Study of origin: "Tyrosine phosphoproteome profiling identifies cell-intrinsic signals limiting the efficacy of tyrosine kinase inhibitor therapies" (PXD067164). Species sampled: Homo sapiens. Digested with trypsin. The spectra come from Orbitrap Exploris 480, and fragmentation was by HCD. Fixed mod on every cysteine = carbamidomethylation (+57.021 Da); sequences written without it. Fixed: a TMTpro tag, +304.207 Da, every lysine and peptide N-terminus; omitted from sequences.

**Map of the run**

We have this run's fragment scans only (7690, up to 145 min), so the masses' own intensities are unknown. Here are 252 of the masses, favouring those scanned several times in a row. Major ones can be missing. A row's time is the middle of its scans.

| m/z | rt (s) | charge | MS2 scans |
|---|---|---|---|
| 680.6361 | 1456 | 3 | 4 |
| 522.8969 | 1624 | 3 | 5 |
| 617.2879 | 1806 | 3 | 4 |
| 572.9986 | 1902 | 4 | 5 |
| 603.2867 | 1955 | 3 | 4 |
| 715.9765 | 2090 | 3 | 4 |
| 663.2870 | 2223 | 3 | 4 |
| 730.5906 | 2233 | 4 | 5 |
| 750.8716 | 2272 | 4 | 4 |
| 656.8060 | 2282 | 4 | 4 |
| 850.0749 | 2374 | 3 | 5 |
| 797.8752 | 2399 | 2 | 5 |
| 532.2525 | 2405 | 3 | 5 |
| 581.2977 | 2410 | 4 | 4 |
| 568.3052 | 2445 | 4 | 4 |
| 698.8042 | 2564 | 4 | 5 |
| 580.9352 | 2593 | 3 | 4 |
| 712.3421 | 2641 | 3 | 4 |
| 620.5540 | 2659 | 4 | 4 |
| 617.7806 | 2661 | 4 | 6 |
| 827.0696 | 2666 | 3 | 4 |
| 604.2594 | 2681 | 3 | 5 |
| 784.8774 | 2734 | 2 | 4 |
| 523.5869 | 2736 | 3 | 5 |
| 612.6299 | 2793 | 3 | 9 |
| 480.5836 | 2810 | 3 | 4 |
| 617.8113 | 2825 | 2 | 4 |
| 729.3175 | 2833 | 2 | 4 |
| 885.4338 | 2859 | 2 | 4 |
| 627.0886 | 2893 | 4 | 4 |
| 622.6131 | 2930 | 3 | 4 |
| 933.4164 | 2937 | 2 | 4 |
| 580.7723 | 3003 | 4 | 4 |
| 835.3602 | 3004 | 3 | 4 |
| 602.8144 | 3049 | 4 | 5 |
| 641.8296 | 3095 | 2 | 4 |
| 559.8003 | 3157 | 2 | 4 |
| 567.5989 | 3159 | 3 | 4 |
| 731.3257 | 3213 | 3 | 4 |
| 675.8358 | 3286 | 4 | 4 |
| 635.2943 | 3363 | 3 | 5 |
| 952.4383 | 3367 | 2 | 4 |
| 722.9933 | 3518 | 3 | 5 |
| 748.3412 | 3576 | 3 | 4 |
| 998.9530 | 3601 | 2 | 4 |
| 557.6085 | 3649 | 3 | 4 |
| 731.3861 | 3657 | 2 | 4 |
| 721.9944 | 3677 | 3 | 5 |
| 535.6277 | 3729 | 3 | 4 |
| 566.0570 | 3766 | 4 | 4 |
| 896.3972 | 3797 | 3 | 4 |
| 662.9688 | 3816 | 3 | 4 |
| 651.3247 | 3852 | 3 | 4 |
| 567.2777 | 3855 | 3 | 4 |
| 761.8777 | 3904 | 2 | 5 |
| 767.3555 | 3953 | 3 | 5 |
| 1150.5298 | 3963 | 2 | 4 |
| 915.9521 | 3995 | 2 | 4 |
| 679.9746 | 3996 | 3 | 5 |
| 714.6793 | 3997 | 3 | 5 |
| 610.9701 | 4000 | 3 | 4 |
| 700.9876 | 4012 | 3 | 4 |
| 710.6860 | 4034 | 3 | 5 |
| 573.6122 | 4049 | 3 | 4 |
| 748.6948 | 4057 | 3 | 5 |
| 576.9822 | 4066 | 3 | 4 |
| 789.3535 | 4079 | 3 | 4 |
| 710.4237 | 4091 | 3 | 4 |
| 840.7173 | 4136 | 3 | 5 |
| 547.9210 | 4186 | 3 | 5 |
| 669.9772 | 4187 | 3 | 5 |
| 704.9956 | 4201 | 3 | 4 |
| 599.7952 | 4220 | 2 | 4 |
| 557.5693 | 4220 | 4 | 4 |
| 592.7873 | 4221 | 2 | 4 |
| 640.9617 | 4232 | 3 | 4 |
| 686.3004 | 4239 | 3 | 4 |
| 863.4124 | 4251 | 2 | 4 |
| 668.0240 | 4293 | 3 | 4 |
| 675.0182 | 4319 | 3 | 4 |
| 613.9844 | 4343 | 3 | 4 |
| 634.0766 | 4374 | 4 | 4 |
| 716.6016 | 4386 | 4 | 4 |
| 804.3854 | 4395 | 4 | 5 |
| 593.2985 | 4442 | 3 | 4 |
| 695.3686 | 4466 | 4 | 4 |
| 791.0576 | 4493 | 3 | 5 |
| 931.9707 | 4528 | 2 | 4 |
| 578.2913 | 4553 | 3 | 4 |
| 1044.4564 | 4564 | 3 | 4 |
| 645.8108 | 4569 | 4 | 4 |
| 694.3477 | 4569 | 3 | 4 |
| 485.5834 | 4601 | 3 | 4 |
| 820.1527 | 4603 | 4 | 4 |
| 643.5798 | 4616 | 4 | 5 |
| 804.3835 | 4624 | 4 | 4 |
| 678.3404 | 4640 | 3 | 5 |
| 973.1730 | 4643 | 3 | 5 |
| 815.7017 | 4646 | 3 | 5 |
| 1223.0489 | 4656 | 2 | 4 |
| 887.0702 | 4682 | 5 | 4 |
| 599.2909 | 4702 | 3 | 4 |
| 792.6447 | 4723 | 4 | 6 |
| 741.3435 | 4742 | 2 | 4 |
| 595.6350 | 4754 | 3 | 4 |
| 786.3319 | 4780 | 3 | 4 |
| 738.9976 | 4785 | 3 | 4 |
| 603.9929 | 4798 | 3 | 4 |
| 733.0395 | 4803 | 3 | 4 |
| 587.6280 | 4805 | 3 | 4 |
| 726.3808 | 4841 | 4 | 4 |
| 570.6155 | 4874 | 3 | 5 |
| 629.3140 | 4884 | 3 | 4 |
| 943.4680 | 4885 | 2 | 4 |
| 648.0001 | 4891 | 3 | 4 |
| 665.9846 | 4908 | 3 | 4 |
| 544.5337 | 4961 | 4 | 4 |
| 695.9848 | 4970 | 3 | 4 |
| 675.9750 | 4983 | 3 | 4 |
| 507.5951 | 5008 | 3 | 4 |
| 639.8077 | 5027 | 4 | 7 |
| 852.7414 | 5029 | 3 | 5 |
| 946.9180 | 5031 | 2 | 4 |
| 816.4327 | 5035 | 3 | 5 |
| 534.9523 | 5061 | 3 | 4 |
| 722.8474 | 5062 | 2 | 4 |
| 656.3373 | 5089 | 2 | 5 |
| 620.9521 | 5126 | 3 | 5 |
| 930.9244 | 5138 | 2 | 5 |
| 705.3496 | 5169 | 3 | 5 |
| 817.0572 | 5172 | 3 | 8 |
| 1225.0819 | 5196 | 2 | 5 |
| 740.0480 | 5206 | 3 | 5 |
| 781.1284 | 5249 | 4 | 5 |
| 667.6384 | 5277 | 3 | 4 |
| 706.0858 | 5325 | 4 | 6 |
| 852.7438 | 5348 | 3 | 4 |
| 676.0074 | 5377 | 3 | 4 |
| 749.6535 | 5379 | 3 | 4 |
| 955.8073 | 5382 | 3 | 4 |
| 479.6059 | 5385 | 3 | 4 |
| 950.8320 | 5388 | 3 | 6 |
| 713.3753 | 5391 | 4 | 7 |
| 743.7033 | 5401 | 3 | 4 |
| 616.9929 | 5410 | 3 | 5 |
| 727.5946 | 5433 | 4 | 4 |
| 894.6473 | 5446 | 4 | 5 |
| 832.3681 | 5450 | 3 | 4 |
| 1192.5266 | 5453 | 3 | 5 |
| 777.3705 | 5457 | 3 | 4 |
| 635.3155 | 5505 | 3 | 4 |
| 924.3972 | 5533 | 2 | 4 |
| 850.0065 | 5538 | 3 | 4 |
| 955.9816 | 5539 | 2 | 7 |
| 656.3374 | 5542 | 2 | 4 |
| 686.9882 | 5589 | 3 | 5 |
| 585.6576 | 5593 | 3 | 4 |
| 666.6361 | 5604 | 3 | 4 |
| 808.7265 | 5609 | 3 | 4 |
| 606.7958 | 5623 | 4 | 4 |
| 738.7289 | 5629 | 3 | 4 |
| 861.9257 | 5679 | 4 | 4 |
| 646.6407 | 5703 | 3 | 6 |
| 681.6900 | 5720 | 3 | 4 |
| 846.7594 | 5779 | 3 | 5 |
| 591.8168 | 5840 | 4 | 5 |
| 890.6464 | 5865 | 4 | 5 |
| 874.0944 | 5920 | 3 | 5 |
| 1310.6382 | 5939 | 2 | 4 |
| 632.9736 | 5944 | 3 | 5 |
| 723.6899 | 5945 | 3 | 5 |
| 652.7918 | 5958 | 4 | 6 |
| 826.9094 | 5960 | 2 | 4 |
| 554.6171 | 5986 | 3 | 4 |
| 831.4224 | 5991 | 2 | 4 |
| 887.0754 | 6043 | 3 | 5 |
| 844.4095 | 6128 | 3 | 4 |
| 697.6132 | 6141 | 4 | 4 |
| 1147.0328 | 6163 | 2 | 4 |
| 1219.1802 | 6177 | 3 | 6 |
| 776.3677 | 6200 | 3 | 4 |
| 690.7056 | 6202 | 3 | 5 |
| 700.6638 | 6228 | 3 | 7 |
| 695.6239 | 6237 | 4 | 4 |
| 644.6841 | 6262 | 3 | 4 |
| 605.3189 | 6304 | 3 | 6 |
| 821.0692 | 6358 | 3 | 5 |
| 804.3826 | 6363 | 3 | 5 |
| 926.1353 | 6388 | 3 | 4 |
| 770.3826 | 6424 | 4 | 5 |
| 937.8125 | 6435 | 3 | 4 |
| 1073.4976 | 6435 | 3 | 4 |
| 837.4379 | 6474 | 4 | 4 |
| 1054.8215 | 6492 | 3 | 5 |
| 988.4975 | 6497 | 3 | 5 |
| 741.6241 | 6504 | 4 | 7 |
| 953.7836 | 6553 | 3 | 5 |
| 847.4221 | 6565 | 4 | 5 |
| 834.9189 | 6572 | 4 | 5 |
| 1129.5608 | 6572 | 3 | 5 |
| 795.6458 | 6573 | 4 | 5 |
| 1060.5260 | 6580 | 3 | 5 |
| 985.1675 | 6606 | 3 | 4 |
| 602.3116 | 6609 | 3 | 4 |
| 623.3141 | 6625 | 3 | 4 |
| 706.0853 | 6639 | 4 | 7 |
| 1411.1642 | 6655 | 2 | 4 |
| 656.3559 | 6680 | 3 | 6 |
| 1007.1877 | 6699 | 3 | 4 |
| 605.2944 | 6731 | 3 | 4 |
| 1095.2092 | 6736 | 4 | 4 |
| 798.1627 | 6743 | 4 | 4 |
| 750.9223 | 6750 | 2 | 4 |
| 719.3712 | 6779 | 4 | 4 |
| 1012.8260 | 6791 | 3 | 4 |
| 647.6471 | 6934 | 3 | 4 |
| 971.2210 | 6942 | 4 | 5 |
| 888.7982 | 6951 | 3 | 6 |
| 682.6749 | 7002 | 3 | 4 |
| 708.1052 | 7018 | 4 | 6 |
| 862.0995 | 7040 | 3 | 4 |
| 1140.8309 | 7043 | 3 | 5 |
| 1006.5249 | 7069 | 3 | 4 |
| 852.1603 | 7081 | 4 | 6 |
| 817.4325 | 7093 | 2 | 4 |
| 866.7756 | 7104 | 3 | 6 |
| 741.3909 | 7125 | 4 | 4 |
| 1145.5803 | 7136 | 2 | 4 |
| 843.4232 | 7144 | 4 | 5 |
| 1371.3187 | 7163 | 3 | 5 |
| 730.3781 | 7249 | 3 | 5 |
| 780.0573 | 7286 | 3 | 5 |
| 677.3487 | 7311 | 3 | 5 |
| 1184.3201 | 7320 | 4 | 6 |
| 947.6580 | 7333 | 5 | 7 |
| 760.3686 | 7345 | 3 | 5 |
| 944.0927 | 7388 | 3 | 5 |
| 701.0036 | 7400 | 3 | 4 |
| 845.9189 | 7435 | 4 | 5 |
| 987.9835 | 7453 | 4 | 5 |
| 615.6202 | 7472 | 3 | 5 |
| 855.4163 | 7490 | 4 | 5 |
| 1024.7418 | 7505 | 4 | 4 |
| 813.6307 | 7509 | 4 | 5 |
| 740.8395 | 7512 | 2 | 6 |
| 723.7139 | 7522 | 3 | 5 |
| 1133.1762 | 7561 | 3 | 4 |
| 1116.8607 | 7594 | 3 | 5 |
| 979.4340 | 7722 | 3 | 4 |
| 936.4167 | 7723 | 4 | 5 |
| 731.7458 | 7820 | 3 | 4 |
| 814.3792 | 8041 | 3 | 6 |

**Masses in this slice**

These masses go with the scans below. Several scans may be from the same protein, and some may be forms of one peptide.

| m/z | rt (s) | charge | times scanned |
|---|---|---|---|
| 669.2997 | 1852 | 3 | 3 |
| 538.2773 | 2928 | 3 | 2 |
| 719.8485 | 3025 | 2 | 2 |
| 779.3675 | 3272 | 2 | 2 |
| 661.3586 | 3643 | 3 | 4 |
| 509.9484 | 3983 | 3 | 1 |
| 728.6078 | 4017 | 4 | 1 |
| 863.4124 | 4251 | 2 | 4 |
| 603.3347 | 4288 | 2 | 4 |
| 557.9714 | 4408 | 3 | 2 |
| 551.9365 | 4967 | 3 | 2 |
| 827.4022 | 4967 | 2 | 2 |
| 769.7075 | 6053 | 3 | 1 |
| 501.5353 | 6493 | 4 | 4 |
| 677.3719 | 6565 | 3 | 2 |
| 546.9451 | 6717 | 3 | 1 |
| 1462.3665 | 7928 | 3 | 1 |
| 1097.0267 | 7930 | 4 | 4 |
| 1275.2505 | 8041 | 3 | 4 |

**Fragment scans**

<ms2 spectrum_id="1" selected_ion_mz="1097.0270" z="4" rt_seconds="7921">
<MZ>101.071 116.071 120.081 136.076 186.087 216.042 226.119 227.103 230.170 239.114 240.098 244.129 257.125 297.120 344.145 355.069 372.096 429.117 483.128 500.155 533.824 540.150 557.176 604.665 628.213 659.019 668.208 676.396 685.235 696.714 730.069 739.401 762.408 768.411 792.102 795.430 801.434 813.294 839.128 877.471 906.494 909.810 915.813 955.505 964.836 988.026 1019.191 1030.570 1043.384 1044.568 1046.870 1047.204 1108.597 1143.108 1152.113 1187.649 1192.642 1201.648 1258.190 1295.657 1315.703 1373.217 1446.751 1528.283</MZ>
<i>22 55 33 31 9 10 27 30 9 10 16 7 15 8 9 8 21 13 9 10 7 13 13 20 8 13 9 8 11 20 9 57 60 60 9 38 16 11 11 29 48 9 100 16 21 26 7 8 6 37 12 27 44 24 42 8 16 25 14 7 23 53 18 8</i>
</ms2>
Rank 1: EKAEERPTFDYLQSVLDDFYTATEGQY(+79.97)QQQP - 80%; else EKAEERPTFDYLQSVLDDFY(+79.97)TATEGQYQQQP - 15%
Source protein: Tyrosine-protein kinase Lyn (LYN, P07948)
Marked peaks under the best match: 116.071 y(1) | 244.129 y(2) | 533.824 b(4) 2+ | 676.396 b(6) 2+ | 906.494 b(10) 2+ | 604.665 b(10) 3+ | 988.026 b(11) 2+ | 659.019 b(11) 3+ | 1044.568 b(12) 2+ | 696.714 b(12) 3+ | 1108.597 b(13) 2+ | 739.401 b(13) 3+ | 1152.113 b(14) 2+ | 768.411 b(14) 3+ | 1201.648 b(15) 2+ | 801.434 b(15) 3+ | 1258.190 b(16) 2+ | 839.128 b(16) 3+ | 1315.703 b(17) 2+ | 877.471 b(17) 3+ | 1373.217 b(18) 2+ | 915.813 b(18) 3+ | 1446.751 b(19) 2+ | 964.836 b(19) 3+ | 1528.283 b(20) 2+ | 1019.191 b(20) 3+ | 226.119 y(2)-H2O | 227.103 y(2)-NH3 | 1143.108 b(14)-H2O 2+ | 1192.642 b(15)-H2O 2+ | 186.087 GQ internal | 257.125 QQ internal | 344.145 LDD internal | 372.096 QY(+79.97) internal | 429.117 GQY(+79.97) internal | 500.155 QY(+79.97)Q internal | 557.176 GQY(+79.97)Q internal | 628.213 QY(+79.97)QQ internal | 101.071 immonium Q | 120.081 immonium F | 136.076 immonium Y | 216.042 immonium Y(ph)

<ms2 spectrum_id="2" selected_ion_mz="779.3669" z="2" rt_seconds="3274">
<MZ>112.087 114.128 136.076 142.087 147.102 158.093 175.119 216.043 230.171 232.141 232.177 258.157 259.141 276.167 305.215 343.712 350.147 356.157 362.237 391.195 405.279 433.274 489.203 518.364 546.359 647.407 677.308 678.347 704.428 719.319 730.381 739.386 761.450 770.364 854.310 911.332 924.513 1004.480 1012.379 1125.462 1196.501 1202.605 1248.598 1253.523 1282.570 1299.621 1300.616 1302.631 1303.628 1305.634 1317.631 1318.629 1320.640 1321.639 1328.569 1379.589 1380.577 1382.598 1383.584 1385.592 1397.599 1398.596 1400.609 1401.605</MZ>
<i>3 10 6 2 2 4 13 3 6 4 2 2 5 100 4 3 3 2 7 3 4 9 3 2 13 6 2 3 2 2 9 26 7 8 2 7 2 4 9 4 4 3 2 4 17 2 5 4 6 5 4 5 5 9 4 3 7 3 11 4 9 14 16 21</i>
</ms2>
Rank 1: GALTGGYY(+79.97)DTR - 50%; else GALTGGY(+79.97)YDTR - 45%
Source protein: Structural maintenance of chromosomes protein 3 (SMC3, Q9UQE7)
Marked peaks under the best match: 175.119 y(1) | 276.167 y(2) | 391.195 y(3) | 854.310 y(6) | 911.332 y(7) | 1012.379 y(8) | 1125.462 y(9) | 1196.501 y(10) | 362.237 b(1) | 433.274 b(2) | 546.359 b(3) | 647.407 b(4) | 704.428 b(5) | 761.450 b(6) | 924.513 b(7) | 1282.570 b(9) | 158.093 y(1)-NH3 | 258.157 y(2)-H2O | 259.141 y(2)-NH3 | 405.279 a(2) | 518.364 a(3) | 730.381 p-H3PO4 2+ | 770.364 p-H2O 2+ | 112.087 immonium R-NH3 | 136.076 immonium Y | 216.043 immonium Y(ph) | 305.215 intact tag

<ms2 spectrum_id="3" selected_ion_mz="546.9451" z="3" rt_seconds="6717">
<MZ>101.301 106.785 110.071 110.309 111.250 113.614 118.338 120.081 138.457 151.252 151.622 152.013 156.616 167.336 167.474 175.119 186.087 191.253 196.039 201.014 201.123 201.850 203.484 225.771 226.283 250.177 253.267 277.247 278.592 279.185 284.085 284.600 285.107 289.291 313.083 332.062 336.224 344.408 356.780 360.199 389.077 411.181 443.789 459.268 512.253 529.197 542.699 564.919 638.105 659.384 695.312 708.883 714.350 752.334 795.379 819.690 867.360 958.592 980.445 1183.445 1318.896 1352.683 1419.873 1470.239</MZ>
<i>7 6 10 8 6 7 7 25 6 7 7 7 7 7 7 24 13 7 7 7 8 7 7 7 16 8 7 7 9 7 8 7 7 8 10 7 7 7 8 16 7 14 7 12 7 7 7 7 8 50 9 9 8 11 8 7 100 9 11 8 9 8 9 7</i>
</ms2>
Rank 1: Y(+79.97)FGDIISVGQR - 99%
Source protein: Isochorismatase domain-containing protein 1 (ISOC1, Q96CN7)
Marked peaks: 175.119 y(1) | 360.199 y(3) | 459.268 y(4) | 659.384 y(6) | 695.312 b(2) | 752.334 b(3) | 867.360 b(4) | 980.445 b(5) | 120.081 immonium F

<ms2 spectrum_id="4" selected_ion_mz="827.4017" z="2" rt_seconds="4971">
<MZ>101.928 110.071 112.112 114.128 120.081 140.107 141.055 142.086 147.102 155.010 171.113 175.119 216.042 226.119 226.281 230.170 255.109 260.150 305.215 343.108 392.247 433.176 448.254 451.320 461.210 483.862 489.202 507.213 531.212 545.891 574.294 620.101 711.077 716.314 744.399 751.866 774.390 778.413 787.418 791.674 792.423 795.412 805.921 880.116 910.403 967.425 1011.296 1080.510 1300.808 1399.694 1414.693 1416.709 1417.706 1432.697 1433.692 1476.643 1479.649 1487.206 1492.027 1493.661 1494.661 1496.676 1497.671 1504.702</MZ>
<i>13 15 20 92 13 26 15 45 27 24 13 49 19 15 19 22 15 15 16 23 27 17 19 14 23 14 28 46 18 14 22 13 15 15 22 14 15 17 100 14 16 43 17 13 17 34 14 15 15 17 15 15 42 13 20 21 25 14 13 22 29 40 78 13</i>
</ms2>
Rank 1: SY(+79.97)QFGIIGNDR - 99%
Source protein: 182 kDa tankyrase-1-binding protein (TNKS1BP1, Q9C0C2)
Marked peaks: 175.119 y(1) | 461.210 y(4) | 574.294 y(5) | 744.399 y(7) | 392.247 b(1) | 910.403 b(4) | 967.425 b(5) | 1080.510 b(6) | 778.413 p-H3PO4 2+ | 120.081 immonium F | 216.042 immonium Y(ph) | 305.215 intact tag

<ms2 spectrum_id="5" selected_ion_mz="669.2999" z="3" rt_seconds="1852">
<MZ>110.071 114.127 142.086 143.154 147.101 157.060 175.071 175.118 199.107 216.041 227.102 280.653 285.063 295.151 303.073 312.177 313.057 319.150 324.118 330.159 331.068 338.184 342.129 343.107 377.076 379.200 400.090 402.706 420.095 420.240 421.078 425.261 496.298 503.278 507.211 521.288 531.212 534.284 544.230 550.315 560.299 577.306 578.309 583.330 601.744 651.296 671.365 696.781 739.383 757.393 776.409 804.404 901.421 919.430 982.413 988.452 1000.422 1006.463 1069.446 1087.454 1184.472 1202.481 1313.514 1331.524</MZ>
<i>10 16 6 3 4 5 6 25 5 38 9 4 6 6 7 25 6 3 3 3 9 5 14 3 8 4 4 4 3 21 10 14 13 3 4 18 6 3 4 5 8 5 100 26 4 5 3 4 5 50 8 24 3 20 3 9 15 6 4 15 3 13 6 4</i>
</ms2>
Rank 1: DTGPEDSY(+79.97)SSSAIHR - 99%
Source protein: FERM domain-containing protein 6 (FRMD6, Q96NE9)
Marked peaks: 175.118 y(1) | 312.177 y(2) | 425.261 y(3) | 496.298 y(4) | 583.330 y(5) | 757.393 y(7) | 379.200 y(7) 2+ | 1000.422 y(8) | 1087.454 y(9) | 544.230 y(9) 2+ | 1202.481 y(10) | 601.744 y(10) 2+ | 1331.524 y(11) | 420.240 b(1) | 521.288 b(2) | 578.309 b(3) | 804.404 b(5) | 919.430 b(6) | 1006.463 b(7) | 295.151 y(2)-NH3 | 739.383 y(7)-H2O | 982.413 y(8)-H2O | 1069.446 y(9)-H2O | 1184.472 y(10)-H2O | 1313.514 y(11)-H2O | 503.278 b(2)-H2O | 560.299 b(3)-H2O | 901.421 b(6)-H2O | 988.452 b(7)-H2O | 550.315 a(3) | 776.409 a(5) | 157.060 SS-H2O internal | 175.071 SS internal | 199.107 PE-CO internal | 227.102 PE internal | 303.073 SY(+79.97)-CO internal | 313.057 SY(+79.97)-H2O internal | 324.118 PED-H2O internal | 331.068 SY(+79.97) internal | 342.129 PED internal | 110.071 immonium H | 216.041 immonium Y(ph)

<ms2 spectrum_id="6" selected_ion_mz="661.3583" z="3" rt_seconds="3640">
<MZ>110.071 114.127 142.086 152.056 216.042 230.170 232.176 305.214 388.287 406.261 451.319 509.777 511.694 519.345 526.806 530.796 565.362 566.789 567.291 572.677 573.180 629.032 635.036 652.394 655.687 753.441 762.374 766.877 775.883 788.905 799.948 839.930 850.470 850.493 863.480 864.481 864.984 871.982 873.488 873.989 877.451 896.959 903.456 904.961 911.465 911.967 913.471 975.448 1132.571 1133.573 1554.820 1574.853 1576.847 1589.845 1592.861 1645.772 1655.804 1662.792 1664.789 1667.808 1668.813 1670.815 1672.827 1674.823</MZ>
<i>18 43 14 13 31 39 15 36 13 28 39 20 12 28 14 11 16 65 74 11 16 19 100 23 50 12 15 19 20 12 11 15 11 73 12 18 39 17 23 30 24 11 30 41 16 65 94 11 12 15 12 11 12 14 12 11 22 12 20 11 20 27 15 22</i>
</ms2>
Rank 1: TIY(+79.97)VRDPTSNK - 99%
Source protein: Tyrosine-protein kinase Lyn (LYN, P07948)
Marked peaks: 451.319 y(1) | 565.362 y(2) | 652.394 y(3) | 753.441 y(4) | 850.493 y(5) | 788.905 y(10) 2+ | 406.261 b(1) | 519.345 b(2) | 762.374 b(3) | 1132.571 b(6) | 566.789 b(6) 2+ | 655.687 p-NH3 3+ | 216.042 immonium Y(ph) | 305.214 intact tag | 567.291 b(6) 2+ iso1 | 1133.573 b(6) iso1

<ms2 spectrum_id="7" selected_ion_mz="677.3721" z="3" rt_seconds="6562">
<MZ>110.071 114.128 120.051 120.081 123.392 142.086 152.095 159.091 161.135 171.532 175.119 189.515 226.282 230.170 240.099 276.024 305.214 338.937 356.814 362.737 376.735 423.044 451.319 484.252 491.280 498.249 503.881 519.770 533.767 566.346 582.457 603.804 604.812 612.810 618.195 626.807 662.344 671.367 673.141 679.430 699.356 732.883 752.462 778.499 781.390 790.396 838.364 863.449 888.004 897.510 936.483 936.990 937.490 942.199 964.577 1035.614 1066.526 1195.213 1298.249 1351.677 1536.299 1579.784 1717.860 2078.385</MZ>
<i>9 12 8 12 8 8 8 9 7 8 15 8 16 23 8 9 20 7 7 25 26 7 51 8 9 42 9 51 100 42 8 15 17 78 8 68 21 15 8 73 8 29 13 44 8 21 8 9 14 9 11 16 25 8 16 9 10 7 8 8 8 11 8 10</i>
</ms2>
Rank 1: no reliable match

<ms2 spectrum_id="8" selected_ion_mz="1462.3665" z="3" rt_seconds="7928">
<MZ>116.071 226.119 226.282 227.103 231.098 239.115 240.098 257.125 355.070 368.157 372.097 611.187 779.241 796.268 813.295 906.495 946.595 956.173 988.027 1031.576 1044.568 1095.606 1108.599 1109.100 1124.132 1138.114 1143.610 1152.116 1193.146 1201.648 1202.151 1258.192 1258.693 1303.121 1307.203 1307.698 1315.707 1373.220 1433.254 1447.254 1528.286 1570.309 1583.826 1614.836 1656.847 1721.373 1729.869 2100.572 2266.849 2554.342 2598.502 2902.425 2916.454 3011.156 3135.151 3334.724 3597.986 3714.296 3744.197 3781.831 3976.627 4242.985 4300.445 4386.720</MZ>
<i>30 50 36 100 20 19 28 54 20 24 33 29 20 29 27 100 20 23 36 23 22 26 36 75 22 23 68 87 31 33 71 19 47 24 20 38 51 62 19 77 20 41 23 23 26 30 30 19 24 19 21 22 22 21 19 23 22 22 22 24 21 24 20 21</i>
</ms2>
Rank 1: EKAEERPTFDYLQSVLDDFYTATEGQY(+79.97)QQQP - 75%; else EKAEERPTFDYLQSVLDDFY(+79.97)TATEGQYQQQP - 5%
Source protein: Tyrosine-protein kinase Lyn (LYN, P07948)
Marked peaks under the best match: 116.071 y(1) | 906.495 b(10) 2+ | 988.027 b(11) 2+ | 1044.568 b(12) 2+ | 1108.599 b(13) 2+ | 1152.116 b(14) 2+ | 1201.648 b(15) 2+ | 1258.192 b(16) 2+ | 1315.707 b(17) 2+ | 1373.220 b(18) 2+ | 1528.286 b(20) 2+ | 226.119 y(2)-H2O | 227.103 y(2)-NH3 | 1143.610 b(14)-NH3 2+ | 1193.146 b(15)-NH3 2+ | 1307.203 b(17)-NH3 2+ | 1570.309 b(21)-NH3 2+ | 1109.100 b(13) 2+ iso1 | 1202.151 b(15) 2+ iso1 | 1258.693 b(16) 2+ iso1 | 1307.698 b(17)-NH3 2+ iso1

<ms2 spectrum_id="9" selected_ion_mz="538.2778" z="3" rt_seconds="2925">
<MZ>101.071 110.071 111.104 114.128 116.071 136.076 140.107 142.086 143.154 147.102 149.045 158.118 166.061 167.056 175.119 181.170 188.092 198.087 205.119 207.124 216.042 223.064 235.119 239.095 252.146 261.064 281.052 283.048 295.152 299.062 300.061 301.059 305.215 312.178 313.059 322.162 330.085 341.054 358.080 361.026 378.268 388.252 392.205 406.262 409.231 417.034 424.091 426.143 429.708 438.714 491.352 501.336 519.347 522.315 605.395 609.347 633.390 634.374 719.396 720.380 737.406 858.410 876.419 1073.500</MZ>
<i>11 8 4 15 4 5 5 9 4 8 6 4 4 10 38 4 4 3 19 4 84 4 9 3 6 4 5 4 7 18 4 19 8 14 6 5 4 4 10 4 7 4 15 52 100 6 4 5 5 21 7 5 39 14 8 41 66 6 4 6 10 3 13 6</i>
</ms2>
Rank 1: TLNY(+79.97)QSLPHR - 99%
Source protein: Ubiquitin carboxyl-terminal hydrolase 54 (USP54, Q70EL1)
Marked peaks: 175.119 y(1) | 312.178 y(2) | 409.231 y(3) | 205.119 y(3) 2+ | 522.315 y(4) | 609.347 y(5) | 737.406 y(6) | 406.262 b(1) | 519.347 b(2) | 633.390 b(3) | 876.419 b(4) | 295.152 y(2)-NH3 | 392.205 y(3)-NH3 | 719.396 y(6)-H2O | 720.380 y(6)-NH3 | 501.336 b(2)-H2O | 858.410 b(4)-H2O | 1073.500 b(6)-H2O | 378.268 a(1) | 491.352 a(2) | 605.395 a(3) | 207.124 PH-CO internal | 235.119 PH internal | 330.085 NY(+79.97)-CO internal | 358.080 NY(+79.97) internal | 101.071 immonium Q | 110.071 immonium H | 136.076 immonium Y | 216.042 immonium Y(ph) | 305.215 intact tag

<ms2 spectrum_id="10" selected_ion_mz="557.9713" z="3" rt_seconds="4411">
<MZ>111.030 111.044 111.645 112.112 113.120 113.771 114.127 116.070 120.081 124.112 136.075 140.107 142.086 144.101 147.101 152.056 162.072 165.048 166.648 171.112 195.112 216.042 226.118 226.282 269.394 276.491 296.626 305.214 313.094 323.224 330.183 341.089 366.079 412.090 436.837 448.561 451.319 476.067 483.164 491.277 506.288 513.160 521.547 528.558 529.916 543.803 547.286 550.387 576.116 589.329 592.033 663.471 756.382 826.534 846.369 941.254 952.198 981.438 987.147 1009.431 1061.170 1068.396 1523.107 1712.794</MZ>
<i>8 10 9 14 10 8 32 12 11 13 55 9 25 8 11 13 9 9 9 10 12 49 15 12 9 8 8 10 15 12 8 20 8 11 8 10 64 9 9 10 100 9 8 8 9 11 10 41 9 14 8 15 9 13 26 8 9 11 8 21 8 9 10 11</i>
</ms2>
Rank 1: SNPY(+79.97)YIVK - 99%
Source protein: Structural maintenance of chromosomes protein 3 (SMC3, Q9UQE7)
Marked peaks: 451.319 y(1) | 550.387 y(2) | 663.471 y(3) | 826.534 y(4) | 506.288 b(2) | 846.369 b(4) | 1009.431 b(5) | 981.438 a(5) | 136.075 immonium Y | 216.042 immonium Y(ph) | 305.214 intact tag

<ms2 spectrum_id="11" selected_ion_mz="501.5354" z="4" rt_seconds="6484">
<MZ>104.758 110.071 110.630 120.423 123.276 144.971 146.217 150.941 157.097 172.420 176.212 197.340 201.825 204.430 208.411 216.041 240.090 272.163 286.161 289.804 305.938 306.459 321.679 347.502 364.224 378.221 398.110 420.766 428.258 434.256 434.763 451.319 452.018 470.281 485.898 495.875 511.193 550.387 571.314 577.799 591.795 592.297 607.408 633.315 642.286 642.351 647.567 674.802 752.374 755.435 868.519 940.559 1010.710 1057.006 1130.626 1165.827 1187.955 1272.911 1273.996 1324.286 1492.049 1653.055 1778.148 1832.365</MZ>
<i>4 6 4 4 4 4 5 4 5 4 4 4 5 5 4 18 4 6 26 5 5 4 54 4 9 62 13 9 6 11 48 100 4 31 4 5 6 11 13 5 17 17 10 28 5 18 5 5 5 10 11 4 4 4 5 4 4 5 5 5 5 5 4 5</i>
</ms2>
Rank 1: EHALLAY(+79.97)TLGVK - 98%
Source protein: Elongation factor 1-alpha 1 (EEF1A1, P68104) (or a close relative)
Marked peaks: 451.319 y(1) | 550.387 y(2) | 607.408 y(3) | 434.256 b(1) | 571.314 b(2) | 286.161 b(2) 2+ | 642.351 b(3) | 321.679 b(3) 2+ | 755.435 b(4) | 378.221 b(4) 2+ | 868.519 b(5) | 434.763 b(5) 2+ | 470.281 b(6) 2+ | 591.795 b(7) 2+ | 633.315 b(8)-H2O 2+ | 157.097 GV internal | 110.071 immonium H | 216.041 immonium Y(ph) | 592.297 b(7) 2+ iso1

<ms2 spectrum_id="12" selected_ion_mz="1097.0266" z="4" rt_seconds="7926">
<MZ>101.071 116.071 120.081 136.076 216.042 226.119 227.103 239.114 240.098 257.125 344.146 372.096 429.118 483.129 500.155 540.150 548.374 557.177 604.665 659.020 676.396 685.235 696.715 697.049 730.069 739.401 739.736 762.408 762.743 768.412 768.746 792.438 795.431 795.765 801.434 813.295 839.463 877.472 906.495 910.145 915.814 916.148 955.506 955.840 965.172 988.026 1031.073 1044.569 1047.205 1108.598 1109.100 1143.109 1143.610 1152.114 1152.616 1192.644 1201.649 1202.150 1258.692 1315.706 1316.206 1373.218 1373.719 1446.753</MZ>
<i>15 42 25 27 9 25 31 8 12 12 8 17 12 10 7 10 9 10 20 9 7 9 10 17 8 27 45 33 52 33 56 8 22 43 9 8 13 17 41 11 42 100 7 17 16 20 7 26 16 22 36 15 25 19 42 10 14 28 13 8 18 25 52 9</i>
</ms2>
Rank 1: EKAEERPTFDYLQSVLDDFY(+79.97)TATEGQYQQQP - 45%; else EKAEERPTFDYLQSVLDDFYTATEGQY(+79.97)QQQP - 40%
Source protein: Tyrosine-protein kinase Lyn (LYN, P07948)
Marked peaks under the best match: 116.071 y(1) | 676.396 b(6) 2+ | 906.495 b(10) 2+ | 604.665 b(10) 3+ | 988.026 b(11) 2+ | 659.020 b(11) 3+ | 1044.569 b(12) 2+ | 696.715 b(12) 3+ | 1108.598 b(13) 2+ | 739.401 b(13) 3+ | 1152.114 b(14) 2+ | 768.412 b(14) 3+ | 1201.649 b(15) 2+ | 801.434 b(15) 3+ | 1315.706 b(17) 2+ | 877.472 b(17) 3+ | 1373.218 b(18) 2+ | 915.814 b(18) 3+ | 1446.753 b(19) 2+ | 226.119 y(2)-H2O | 227.103 y(2)-NH3 | 1143.109 b(14)-H2O 2+ | 1143.610 b(14)-NH3 2+ | 1192.644 b(15)-H2O 2+ | 344.146 LDD internal | 101.071 immonium Q | 120.081 immonium F | 136.076 immonium Y | 216.042 immonium Y(ph) | 697.049 b(12) 3+ iso1 | 739.736 b(13) 3+ iso1 | 768.746 b(14) 3+ iso1 | 916.148 b(18) 3+ iso1 | 1109.100 b(13) 2+ iso1 | 1152.616 b(14) 2+ iso1 | 1202.150 b(15) 2+ iso1 | 1316.206 b(17) 2+ iso1 | 1373.719 b(18) 2+ iso1

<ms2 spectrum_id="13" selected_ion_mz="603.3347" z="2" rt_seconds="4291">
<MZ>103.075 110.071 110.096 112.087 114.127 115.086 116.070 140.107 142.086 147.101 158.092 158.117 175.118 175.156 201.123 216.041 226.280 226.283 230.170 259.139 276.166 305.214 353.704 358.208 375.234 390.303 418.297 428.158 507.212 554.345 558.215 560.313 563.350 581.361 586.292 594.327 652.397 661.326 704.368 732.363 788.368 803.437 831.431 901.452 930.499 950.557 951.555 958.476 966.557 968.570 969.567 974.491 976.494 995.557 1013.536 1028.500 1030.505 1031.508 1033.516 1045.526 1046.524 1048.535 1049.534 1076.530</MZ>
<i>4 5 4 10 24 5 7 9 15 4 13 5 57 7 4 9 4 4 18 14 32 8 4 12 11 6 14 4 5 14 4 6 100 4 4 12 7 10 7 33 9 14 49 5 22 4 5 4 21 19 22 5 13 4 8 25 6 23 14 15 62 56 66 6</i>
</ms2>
Rank 1: LY(+79.97)AVVTR - 99%
Source protein: Tyrosine-protein kinase Lyn (LYN, P07948)
Marked peaks: 175.118 y(1) | 276.166 y(2) | 375.234 y(3) | 788.368 y(6) | 418.297 b(1) | 661.326 b(2) | 732.363 b(3) | 831.431 b(4) | 930.499 b(5) | 158.092 y(1)-NH3 | 259.139 y(2)-NH3 | 358.208 y(3)-NH3 | 1013.536 b(6)-H2O | 390.303 a(1) | 704.368 a(3) | 803.437 a(4) | 554.345 p-H3PO4 2+ | 594.327 p-H2O 2+ | 112.087 immonium R-NH3 | 216.041 immonium Y(ph) | 305.214 intact tag

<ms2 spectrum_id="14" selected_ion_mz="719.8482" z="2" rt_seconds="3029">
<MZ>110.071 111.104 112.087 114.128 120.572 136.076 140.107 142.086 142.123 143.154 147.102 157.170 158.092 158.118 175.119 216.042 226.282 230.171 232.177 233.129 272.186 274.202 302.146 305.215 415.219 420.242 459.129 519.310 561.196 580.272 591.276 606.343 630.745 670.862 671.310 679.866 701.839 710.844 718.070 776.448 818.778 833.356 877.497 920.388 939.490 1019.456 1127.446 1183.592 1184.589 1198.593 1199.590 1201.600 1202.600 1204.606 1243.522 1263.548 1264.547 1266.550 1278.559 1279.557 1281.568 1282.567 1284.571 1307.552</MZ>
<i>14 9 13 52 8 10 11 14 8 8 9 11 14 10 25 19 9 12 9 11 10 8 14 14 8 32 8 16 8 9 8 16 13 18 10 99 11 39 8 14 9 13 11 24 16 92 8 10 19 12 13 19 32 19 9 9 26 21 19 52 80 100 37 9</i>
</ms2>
Rank 1: DVSLGTY(+79.97)GSR - 99%
Source protein: 182 kDa tankyrase-1-binding protein (TNKS1BP1, Q9C0C2)
Marked peaks: 175.119 y(1) | 833.356 y(7) | 920.388 y(8) | 1019.456 y(9) | 420.242 b(1) | 519.310 b(2) | 606.343 b(3) | 776.448 b(5) | 877.497 b(6) | 158.092 y(1)-NH3 | 302.146 y(3)-NH3 | 670.862 p-H3PO4 2+ | 710.844 p-H2O 2+ | 459.129 GTY(+79.97)G internal | 112.087 immonium R-NH3 | 136.076 immonium Y | 216.042 immonium Y(ph) | 305.215 intact tag

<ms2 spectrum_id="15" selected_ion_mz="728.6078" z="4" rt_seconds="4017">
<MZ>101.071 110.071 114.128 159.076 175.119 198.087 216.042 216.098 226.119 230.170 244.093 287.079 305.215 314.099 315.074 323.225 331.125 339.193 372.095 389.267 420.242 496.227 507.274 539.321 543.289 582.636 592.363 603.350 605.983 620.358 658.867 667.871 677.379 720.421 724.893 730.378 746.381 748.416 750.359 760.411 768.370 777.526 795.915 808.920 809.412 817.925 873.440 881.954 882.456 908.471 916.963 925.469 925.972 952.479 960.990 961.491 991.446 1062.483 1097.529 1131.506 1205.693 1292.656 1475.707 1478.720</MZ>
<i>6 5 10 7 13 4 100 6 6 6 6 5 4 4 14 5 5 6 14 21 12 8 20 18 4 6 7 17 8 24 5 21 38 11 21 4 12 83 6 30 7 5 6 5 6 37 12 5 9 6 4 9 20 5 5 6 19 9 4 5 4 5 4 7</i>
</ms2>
Rank 1: DSLGAY(+79.97)ASQDANEQGQDLGKR - 99%
Source protein: 182 kDa tankyrase-1-binding protein (TNKS1BP1, Q9C0C2)
Marked peaks: 175.119 y(1) | 777.526 y(4) | 389.267 y(4) 2+ | 539.321 y(7) 2+ | 1205.693 y(8) | 603.350 y(8) 2+ | 667.871 y(9) 2+ | 724.893 y(10) 2+ | 760.411 y(11) 2+ | 817.925 y(12) 2+ | 881.954 y(13) 2+ | 925.469 y(14) 2+ | 960.990 y(15) 2+ | 420.242 b(1) | 507.274 b(2) | 620.358 b(3) | 677.379 b(4) | 748.416 b(5) | 991.446 b(6) | 1062.483 b(7) | 658.867 y(9)-H2O 2+ | 808.920 y(12)-H2O 2+ | 809.412 y(12)-NH3 2+ | 873.440 y(13)-NH3 2+ | 916.963 y(14)-NH3 2+ | 952.479 y(15)-NH3 2+ | 1131.506 b(8)-H2O | 592.363 a(3) | 720.421 a(5) | 159.076 AS internal | 198.087 SQ-H2O internal | 216.098 SQ internal | 244.093 QD internal | 287.079 AY(+79.97)-CO internal | 315.074 AY(+79.97) internal | 331.125 SQD internal | 372.095 GAY(+79.97) internal | 101.071 immonium Q | 216.042 immonium Y(ph) | 305.215 intact tag | 882.456 y(13) 2+ iso1 | 961.491 y(15) 2+ iso1

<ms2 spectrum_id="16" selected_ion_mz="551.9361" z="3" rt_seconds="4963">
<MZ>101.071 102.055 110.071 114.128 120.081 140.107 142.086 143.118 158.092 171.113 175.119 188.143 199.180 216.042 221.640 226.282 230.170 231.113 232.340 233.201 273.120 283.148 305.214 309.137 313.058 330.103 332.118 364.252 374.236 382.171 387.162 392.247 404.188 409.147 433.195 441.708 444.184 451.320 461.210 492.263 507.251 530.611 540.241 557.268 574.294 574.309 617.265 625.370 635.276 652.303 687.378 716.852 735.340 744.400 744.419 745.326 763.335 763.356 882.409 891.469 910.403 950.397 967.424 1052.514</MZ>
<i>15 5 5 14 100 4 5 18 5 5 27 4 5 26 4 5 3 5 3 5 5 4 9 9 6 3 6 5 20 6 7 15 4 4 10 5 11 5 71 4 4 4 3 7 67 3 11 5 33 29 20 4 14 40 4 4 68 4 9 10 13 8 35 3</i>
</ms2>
The same neutral mass as scan 4, in a different charge state and at about the same time. Shared peaks include scan 4's b(1), b(4), b(5), y(1), y(4), y(5) and y(7).
Rank 1: SY(+79.97)QFGIIGNDR - 99%
Source protein: 182 kDa tankyrase-1-binding protein (TNKS1BP1, Q9C0C2)
Marked peaks: 175.119 y(1) | 404.188 y(3) | 461.210 y(4) | 574.294 y(5) | 687.378 y(6) | 744.400 y(7) | 891.469 y(8) | 392.247 b(1) | 635.276 b(2) | 763.335 b(3) | 910.403 b(4) | 967.424 b(5) | 158.092 y(1)-NH3 | 273.120 y(2)-NH3 | 387.162 y(3)-NH3 | 444.184 y(4)-NH3 | 557.268 y(5)-NH3 | 617.265 b(2)-H2O | 745.326 b(3)-H2O | 950.397 b(5)-NH3 | 364.252 a(1) | 735.340 a(3) | 882.409 a(4) | 143.118 GI-CO internal | 171.113 GI internal | 101.071 immonium Q | 120.081 immonium F | 216.042 immonium Y(ph) | 305.214 intact tag

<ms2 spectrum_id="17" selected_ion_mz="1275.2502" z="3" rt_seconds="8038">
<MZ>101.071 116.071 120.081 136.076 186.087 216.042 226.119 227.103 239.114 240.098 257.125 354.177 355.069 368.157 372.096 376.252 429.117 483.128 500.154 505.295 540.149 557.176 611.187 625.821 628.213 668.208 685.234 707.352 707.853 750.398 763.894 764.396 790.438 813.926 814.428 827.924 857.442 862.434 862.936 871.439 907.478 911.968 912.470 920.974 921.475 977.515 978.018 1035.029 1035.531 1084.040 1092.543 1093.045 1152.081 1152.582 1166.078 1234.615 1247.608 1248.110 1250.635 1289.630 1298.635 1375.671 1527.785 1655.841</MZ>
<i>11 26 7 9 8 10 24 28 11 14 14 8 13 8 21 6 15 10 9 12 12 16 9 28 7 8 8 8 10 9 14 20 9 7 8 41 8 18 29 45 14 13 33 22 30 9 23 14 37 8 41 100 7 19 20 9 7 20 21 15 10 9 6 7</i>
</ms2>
Rank 1: AEERPTFDYLQSVLDDFYTATEGQY(+79.97)QQQP - 95%; else AEERPTFDYLQSVLDDFY(+79.97)TATEGQYQQQP - 5%
Source protein: Tyrosine-protein kinase Lyn (LYN, P07948)
Marked peaks under the best match: 116.071 y(1) | 376.252 b(1) | 505.295 b(2) | 790.438 b(4) | 1250.635 b(8) | 625.821 b(8) 2+ | 707.352 b(9) 2+ | 763.894 b(10) 2+ | 827.924 b(11) 2+ | 871.439 b(12) 2+ | 920.974 b(13) 2+ | 977.515 b(14) 2+ | 1035.029 b(15) 2+ | 1092.543 b(16) 2+ | 1166.078 b(17) 2+ | 1247.608 b(18) 2+ | 226.119 y(2)-H2O | 227.103 y(2)-NH3 | 354.177 y(3)-H2O | 862.434 b(12)-H2O 2+ | 911.968 b(13)-H2O 2+ | 1289.630 b(19)-NH3 2+ | 1375.671 b(21)-NH3 2+ | 186.087 GQ internal | 257.125 QQ internal | 372.096 QY(+79.97) internal | 429.117 GQY(+79.97) internal | 500.154 QY(+79.97)Q internal | 557.176 GQY(+79.97)Q internal | 628.213 QY(+79.97)QQ internal | 101.071 immonium Q | 120.081 immonium F | 136.076 immonium Y | 216.042 immonium Y(ph) | 707.853 b(9) 2+ iso1 | 764.396 b(10) 2+ iso1 | 862.936 b(12)-H2O 2+ iso1 | 921.475 b(13) 2+ iso1 | 1093.045 b(16) 2+ iso1

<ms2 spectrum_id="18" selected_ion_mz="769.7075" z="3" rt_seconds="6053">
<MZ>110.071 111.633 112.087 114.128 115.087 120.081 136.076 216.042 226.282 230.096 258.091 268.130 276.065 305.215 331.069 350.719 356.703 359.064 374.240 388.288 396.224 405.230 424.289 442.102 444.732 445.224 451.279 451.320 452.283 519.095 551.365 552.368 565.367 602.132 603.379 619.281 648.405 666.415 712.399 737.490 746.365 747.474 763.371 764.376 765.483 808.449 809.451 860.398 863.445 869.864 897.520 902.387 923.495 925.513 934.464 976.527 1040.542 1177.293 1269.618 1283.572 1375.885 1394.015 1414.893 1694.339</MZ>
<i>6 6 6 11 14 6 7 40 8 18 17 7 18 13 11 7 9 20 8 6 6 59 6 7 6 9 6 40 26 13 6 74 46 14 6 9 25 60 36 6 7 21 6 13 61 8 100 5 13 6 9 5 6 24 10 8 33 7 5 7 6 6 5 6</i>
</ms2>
Rank 1: FITVCDY(+79.97)TNPCTK - 95%
Source protein: Myeloid differentiation primary response protein MyD88 (MYD88, Q99836)
Marked peaks: 451.320 y(1) | 552.368 y(2) | 712.399 y(3) | 356.703 y(3) 2+ | 809.451 y(4) | 405.230 y(4) 2+ | 923.495 y(5) | 619.281 y(12) 3+ | 452.283 b(1) | 565.367 b(2) | 666.415 b(3) | 765.483 b(4) | 925.513 b(5) | 1040.542 b(6) | 1283.572 b(7) | 396.224 y(4)-H2O 2+ | 648.405 b(3)-H2O | 747.474 b(4)-H2O | 424.289 a(1) | 737.490 a(4) | 897.520 a(5) | 230.096 PC-CO internal | 258.091 PC internal | 276.065 CD internal | 331.069 DY(+79.97)-CO internal | 359.064 DY(+79.97) internal | 519.095 CDY(+79.97) internal | 120.081 immonium F | 136.076 immonium Y | 216.042 immonium Y(ph) | 305.215 intact tag

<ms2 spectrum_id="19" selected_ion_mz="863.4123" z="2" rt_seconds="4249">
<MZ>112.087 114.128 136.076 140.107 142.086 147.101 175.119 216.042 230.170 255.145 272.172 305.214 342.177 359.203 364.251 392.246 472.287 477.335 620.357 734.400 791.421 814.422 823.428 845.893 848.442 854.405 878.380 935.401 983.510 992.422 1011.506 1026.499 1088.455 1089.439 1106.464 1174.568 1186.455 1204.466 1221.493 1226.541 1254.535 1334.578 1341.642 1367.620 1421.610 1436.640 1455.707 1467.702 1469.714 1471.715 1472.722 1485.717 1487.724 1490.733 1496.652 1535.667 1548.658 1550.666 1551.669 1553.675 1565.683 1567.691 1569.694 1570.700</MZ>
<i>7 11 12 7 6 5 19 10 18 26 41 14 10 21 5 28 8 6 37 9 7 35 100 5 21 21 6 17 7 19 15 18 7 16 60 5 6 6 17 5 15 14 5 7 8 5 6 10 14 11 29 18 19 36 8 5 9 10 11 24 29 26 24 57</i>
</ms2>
Rank 1: SLDNGGYY(+79.97)ISPR - 98%
Source protein: Tyrosine-protein kinase Lyn (LYN, P07948)
Marked peaks: 175.119 y(1) | 272.172 y(2) | 359.203 y(3) | 472.287 y(4) | 878.380 y(6) | 935.401 y(7) | 992.422 y(8) | 1106.464 y(9) | 1221.493 y(10) | 1334.578 y(11) | 392.246 b(1) | 620.357 b(3) | 734.400 b(4) | 791.421 b(5) | 848.442 b(6) | 1011.506 b(7) | 1254.535 b(8) | 1367.620 b(9) | 255.145 y(2)-NH3 | 342.177 y(3)-NH3 | 1088.455 y(9)-H2O | 1089.439 y(9)-NH3 | 1204.466 y(10)-NH3 | 1436.640 b(10)-H2O | 364.251 a(1) | 477.335 a(2) | 983.510 a(7) | 1226.541 a(8) | 814.422 p-H3PO4 2+ | 854.405 p-H2O 2+ | 112.087 immonium R-NH3 | 136.076 immonium Y | 216.042 immonium Y(ph) | 305.214 intact tag

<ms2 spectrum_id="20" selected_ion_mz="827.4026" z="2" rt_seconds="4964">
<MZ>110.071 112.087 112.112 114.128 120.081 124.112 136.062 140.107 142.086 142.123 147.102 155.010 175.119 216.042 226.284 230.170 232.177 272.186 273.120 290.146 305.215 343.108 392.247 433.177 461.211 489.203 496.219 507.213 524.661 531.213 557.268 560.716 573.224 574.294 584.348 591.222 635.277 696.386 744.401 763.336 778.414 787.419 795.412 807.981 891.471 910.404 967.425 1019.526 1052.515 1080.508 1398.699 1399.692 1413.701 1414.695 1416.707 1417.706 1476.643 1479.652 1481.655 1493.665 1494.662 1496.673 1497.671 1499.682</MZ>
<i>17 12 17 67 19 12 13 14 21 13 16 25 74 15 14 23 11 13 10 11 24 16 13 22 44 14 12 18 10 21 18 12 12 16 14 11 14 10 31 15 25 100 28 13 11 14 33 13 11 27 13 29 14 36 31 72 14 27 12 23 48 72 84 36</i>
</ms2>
The same precursor as scan 4 and at about the same time. The peaks in common include that scan's b(1), b(4), b(5), b(6), y(1), y(4), y(5) and y(7).
Rank 1: SY(+79.97)QFGIIGNDR - 99%
Source protein: 182 kDa tankyrase-1-binding protein (TNKS1BP1, Q9C0C2)
Marked peaks: 175.119 y(1) | 290.146 y(2) | 461.211 y(4) | 574.294 y(5) | 744.401 y(7) | 891.471 y(8) | 1019.526 y(9) | 392.247 b(1) | 635.277 b(2) | 763.336 b(3) | 910.404 b(4) | 967.425 b(5) | 1080.508 b(6) | 273.120 y(2)-NH3 | 557.268 y(5)-NH3 | 1052.515 a(6) | 778.414 p-H3PO4 2+ | 112.087 immonium R-NH3 | 120.081 immonium F | 216.042 immonium Y(ph) | 305.215 intact tag

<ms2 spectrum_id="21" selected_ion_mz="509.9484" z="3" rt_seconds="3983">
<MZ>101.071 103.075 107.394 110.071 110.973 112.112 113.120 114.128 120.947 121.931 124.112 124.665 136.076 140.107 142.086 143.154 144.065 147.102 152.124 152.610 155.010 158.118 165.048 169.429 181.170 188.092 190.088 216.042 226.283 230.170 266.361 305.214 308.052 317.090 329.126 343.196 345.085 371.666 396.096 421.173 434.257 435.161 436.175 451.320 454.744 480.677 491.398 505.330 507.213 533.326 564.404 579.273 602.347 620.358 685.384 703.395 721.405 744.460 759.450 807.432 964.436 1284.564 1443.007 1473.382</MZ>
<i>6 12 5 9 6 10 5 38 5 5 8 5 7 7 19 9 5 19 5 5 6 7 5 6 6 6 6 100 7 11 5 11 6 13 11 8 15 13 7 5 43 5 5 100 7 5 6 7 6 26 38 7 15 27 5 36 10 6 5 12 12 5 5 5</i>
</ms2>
Rank 1: EVSTY(+79.97)IK - 99%
Source protein: Elongation factor 1-alpha 1 (EEF1A1, P68104) (or a close relative)
Marked peaks: 451.320 y(1) | 564.404 y(2) | 807.432 y(3) | 454.744 y(4) 2+ | 434.257 b(1) | 533.326 b(2) | 620.358 b(3) | 721.405 b(4) | 964.436 b(5) | 602.347 b(3)-H2O | 703.395 b(4)-H2O | 505.330 a(2) | 317.090 TY(+79.97)-CO internal | 345.085 TY(+79.97) internal | 136.076 immonium Y | 216.042 immonium Y(ph) | 305.214 intact tag

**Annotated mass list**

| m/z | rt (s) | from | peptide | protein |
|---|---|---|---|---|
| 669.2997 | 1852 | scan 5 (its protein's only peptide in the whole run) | DTGPEDSY(+79.97)SSSAIHR | FRMD6 (rests on one peptide) |
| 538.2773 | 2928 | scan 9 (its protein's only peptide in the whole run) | TLNY(+79.97)QSLPHR | USP54 (rests on one peptide) |
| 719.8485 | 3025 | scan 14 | DVSLGTY(+79.97)GSR | TNKS1BP1 |
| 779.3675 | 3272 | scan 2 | GALTGGYY(+79.97)DTR (site uncertain) | SMC3 |
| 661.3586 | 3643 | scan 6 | TIY(+79.97)VRDPTSNK | LYN |
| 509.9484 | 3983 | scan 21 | EVSTY(+79.97)IK | EEF1A1 (or a close relative) |
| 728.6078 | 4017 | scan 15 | DSLGAY(+79.97)ASQDANEQGQDLGKR | TNKS1BP1 |
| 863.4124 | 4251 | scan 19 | SLDNGGYY(+79.97)ISPR | LYN |
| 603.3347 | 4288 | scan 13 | LY(+79.97)AVVTR | LYN |
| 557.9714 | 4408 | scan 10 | SNPY(+79.97)YIVK | SMC3 |
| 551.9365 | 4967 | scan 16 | SY(+79.97)QFGIIGNDR | TNKS1BP1 |
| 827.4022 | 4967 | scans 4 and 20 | SY(+79.97)QFGIIGNDR | TNKS1BP1 |
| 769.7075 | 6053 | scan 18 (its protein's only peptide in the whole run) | FITVCDY(+79.97)TNPCTK | MYD88 (rests on one peptide) |
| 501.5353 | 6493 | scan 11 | EHALLAY(+79.97)TLGVK | EEF1A1 (or a close relative) |
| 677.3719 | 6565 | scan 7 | unlabelled | - |
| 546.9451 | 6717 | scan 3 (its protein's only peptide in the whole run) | Y(+79.97)FGDIISVGQR | ISOC1 (rests on one peptide) |
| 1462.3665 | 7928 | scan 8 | EKAEERPTFDYLQSVLDDFYTATEGQY(+79.97)QQQP (site uncertain) | LYN |
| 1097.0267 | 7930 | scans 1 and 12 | EKAEERPTFDYLQSVLDDFYTATEGQY(+79.97)QQQP (site uncertain) | LYN |
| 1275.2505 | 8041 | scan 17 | AEERPTFDYLQSVLDDFYTATEGQY(+79.97)QQQP (site uncertain) | LYN |

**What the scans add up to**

- Scans 1, 6, 8, 12, 13, 17 and 19: 5 peptides of Tyrosine-protein kinase Lyn (LYN, P07948). These scans cover residues 30-40, 187-198, 305-311 and 482-512 of its 512 residues.
- Scans 2 and 10: 2 peptides of Structural maintenance of chromosomes protein 3 (SMC3, Q9UQE7). These scans cover residues 133-140 and 662-672 of its 1217 residues.
- Scans 4, 14, 15, 16 and 20: 3 peptides of 182 kDa tankyrase-1-binding protein (TNKS1BP1, Q9C0C2). These scans cover residues 892-912, 934-943 and 1121-1131 of its 1729 residues.
- Scans 11 and 21: 2 peptides of Elongation factor 1-alpha 1 (EEF1A1, P68104). These scans cover residues 135-146 and 173-179 of its 462 residues. Each could also come from a close relative.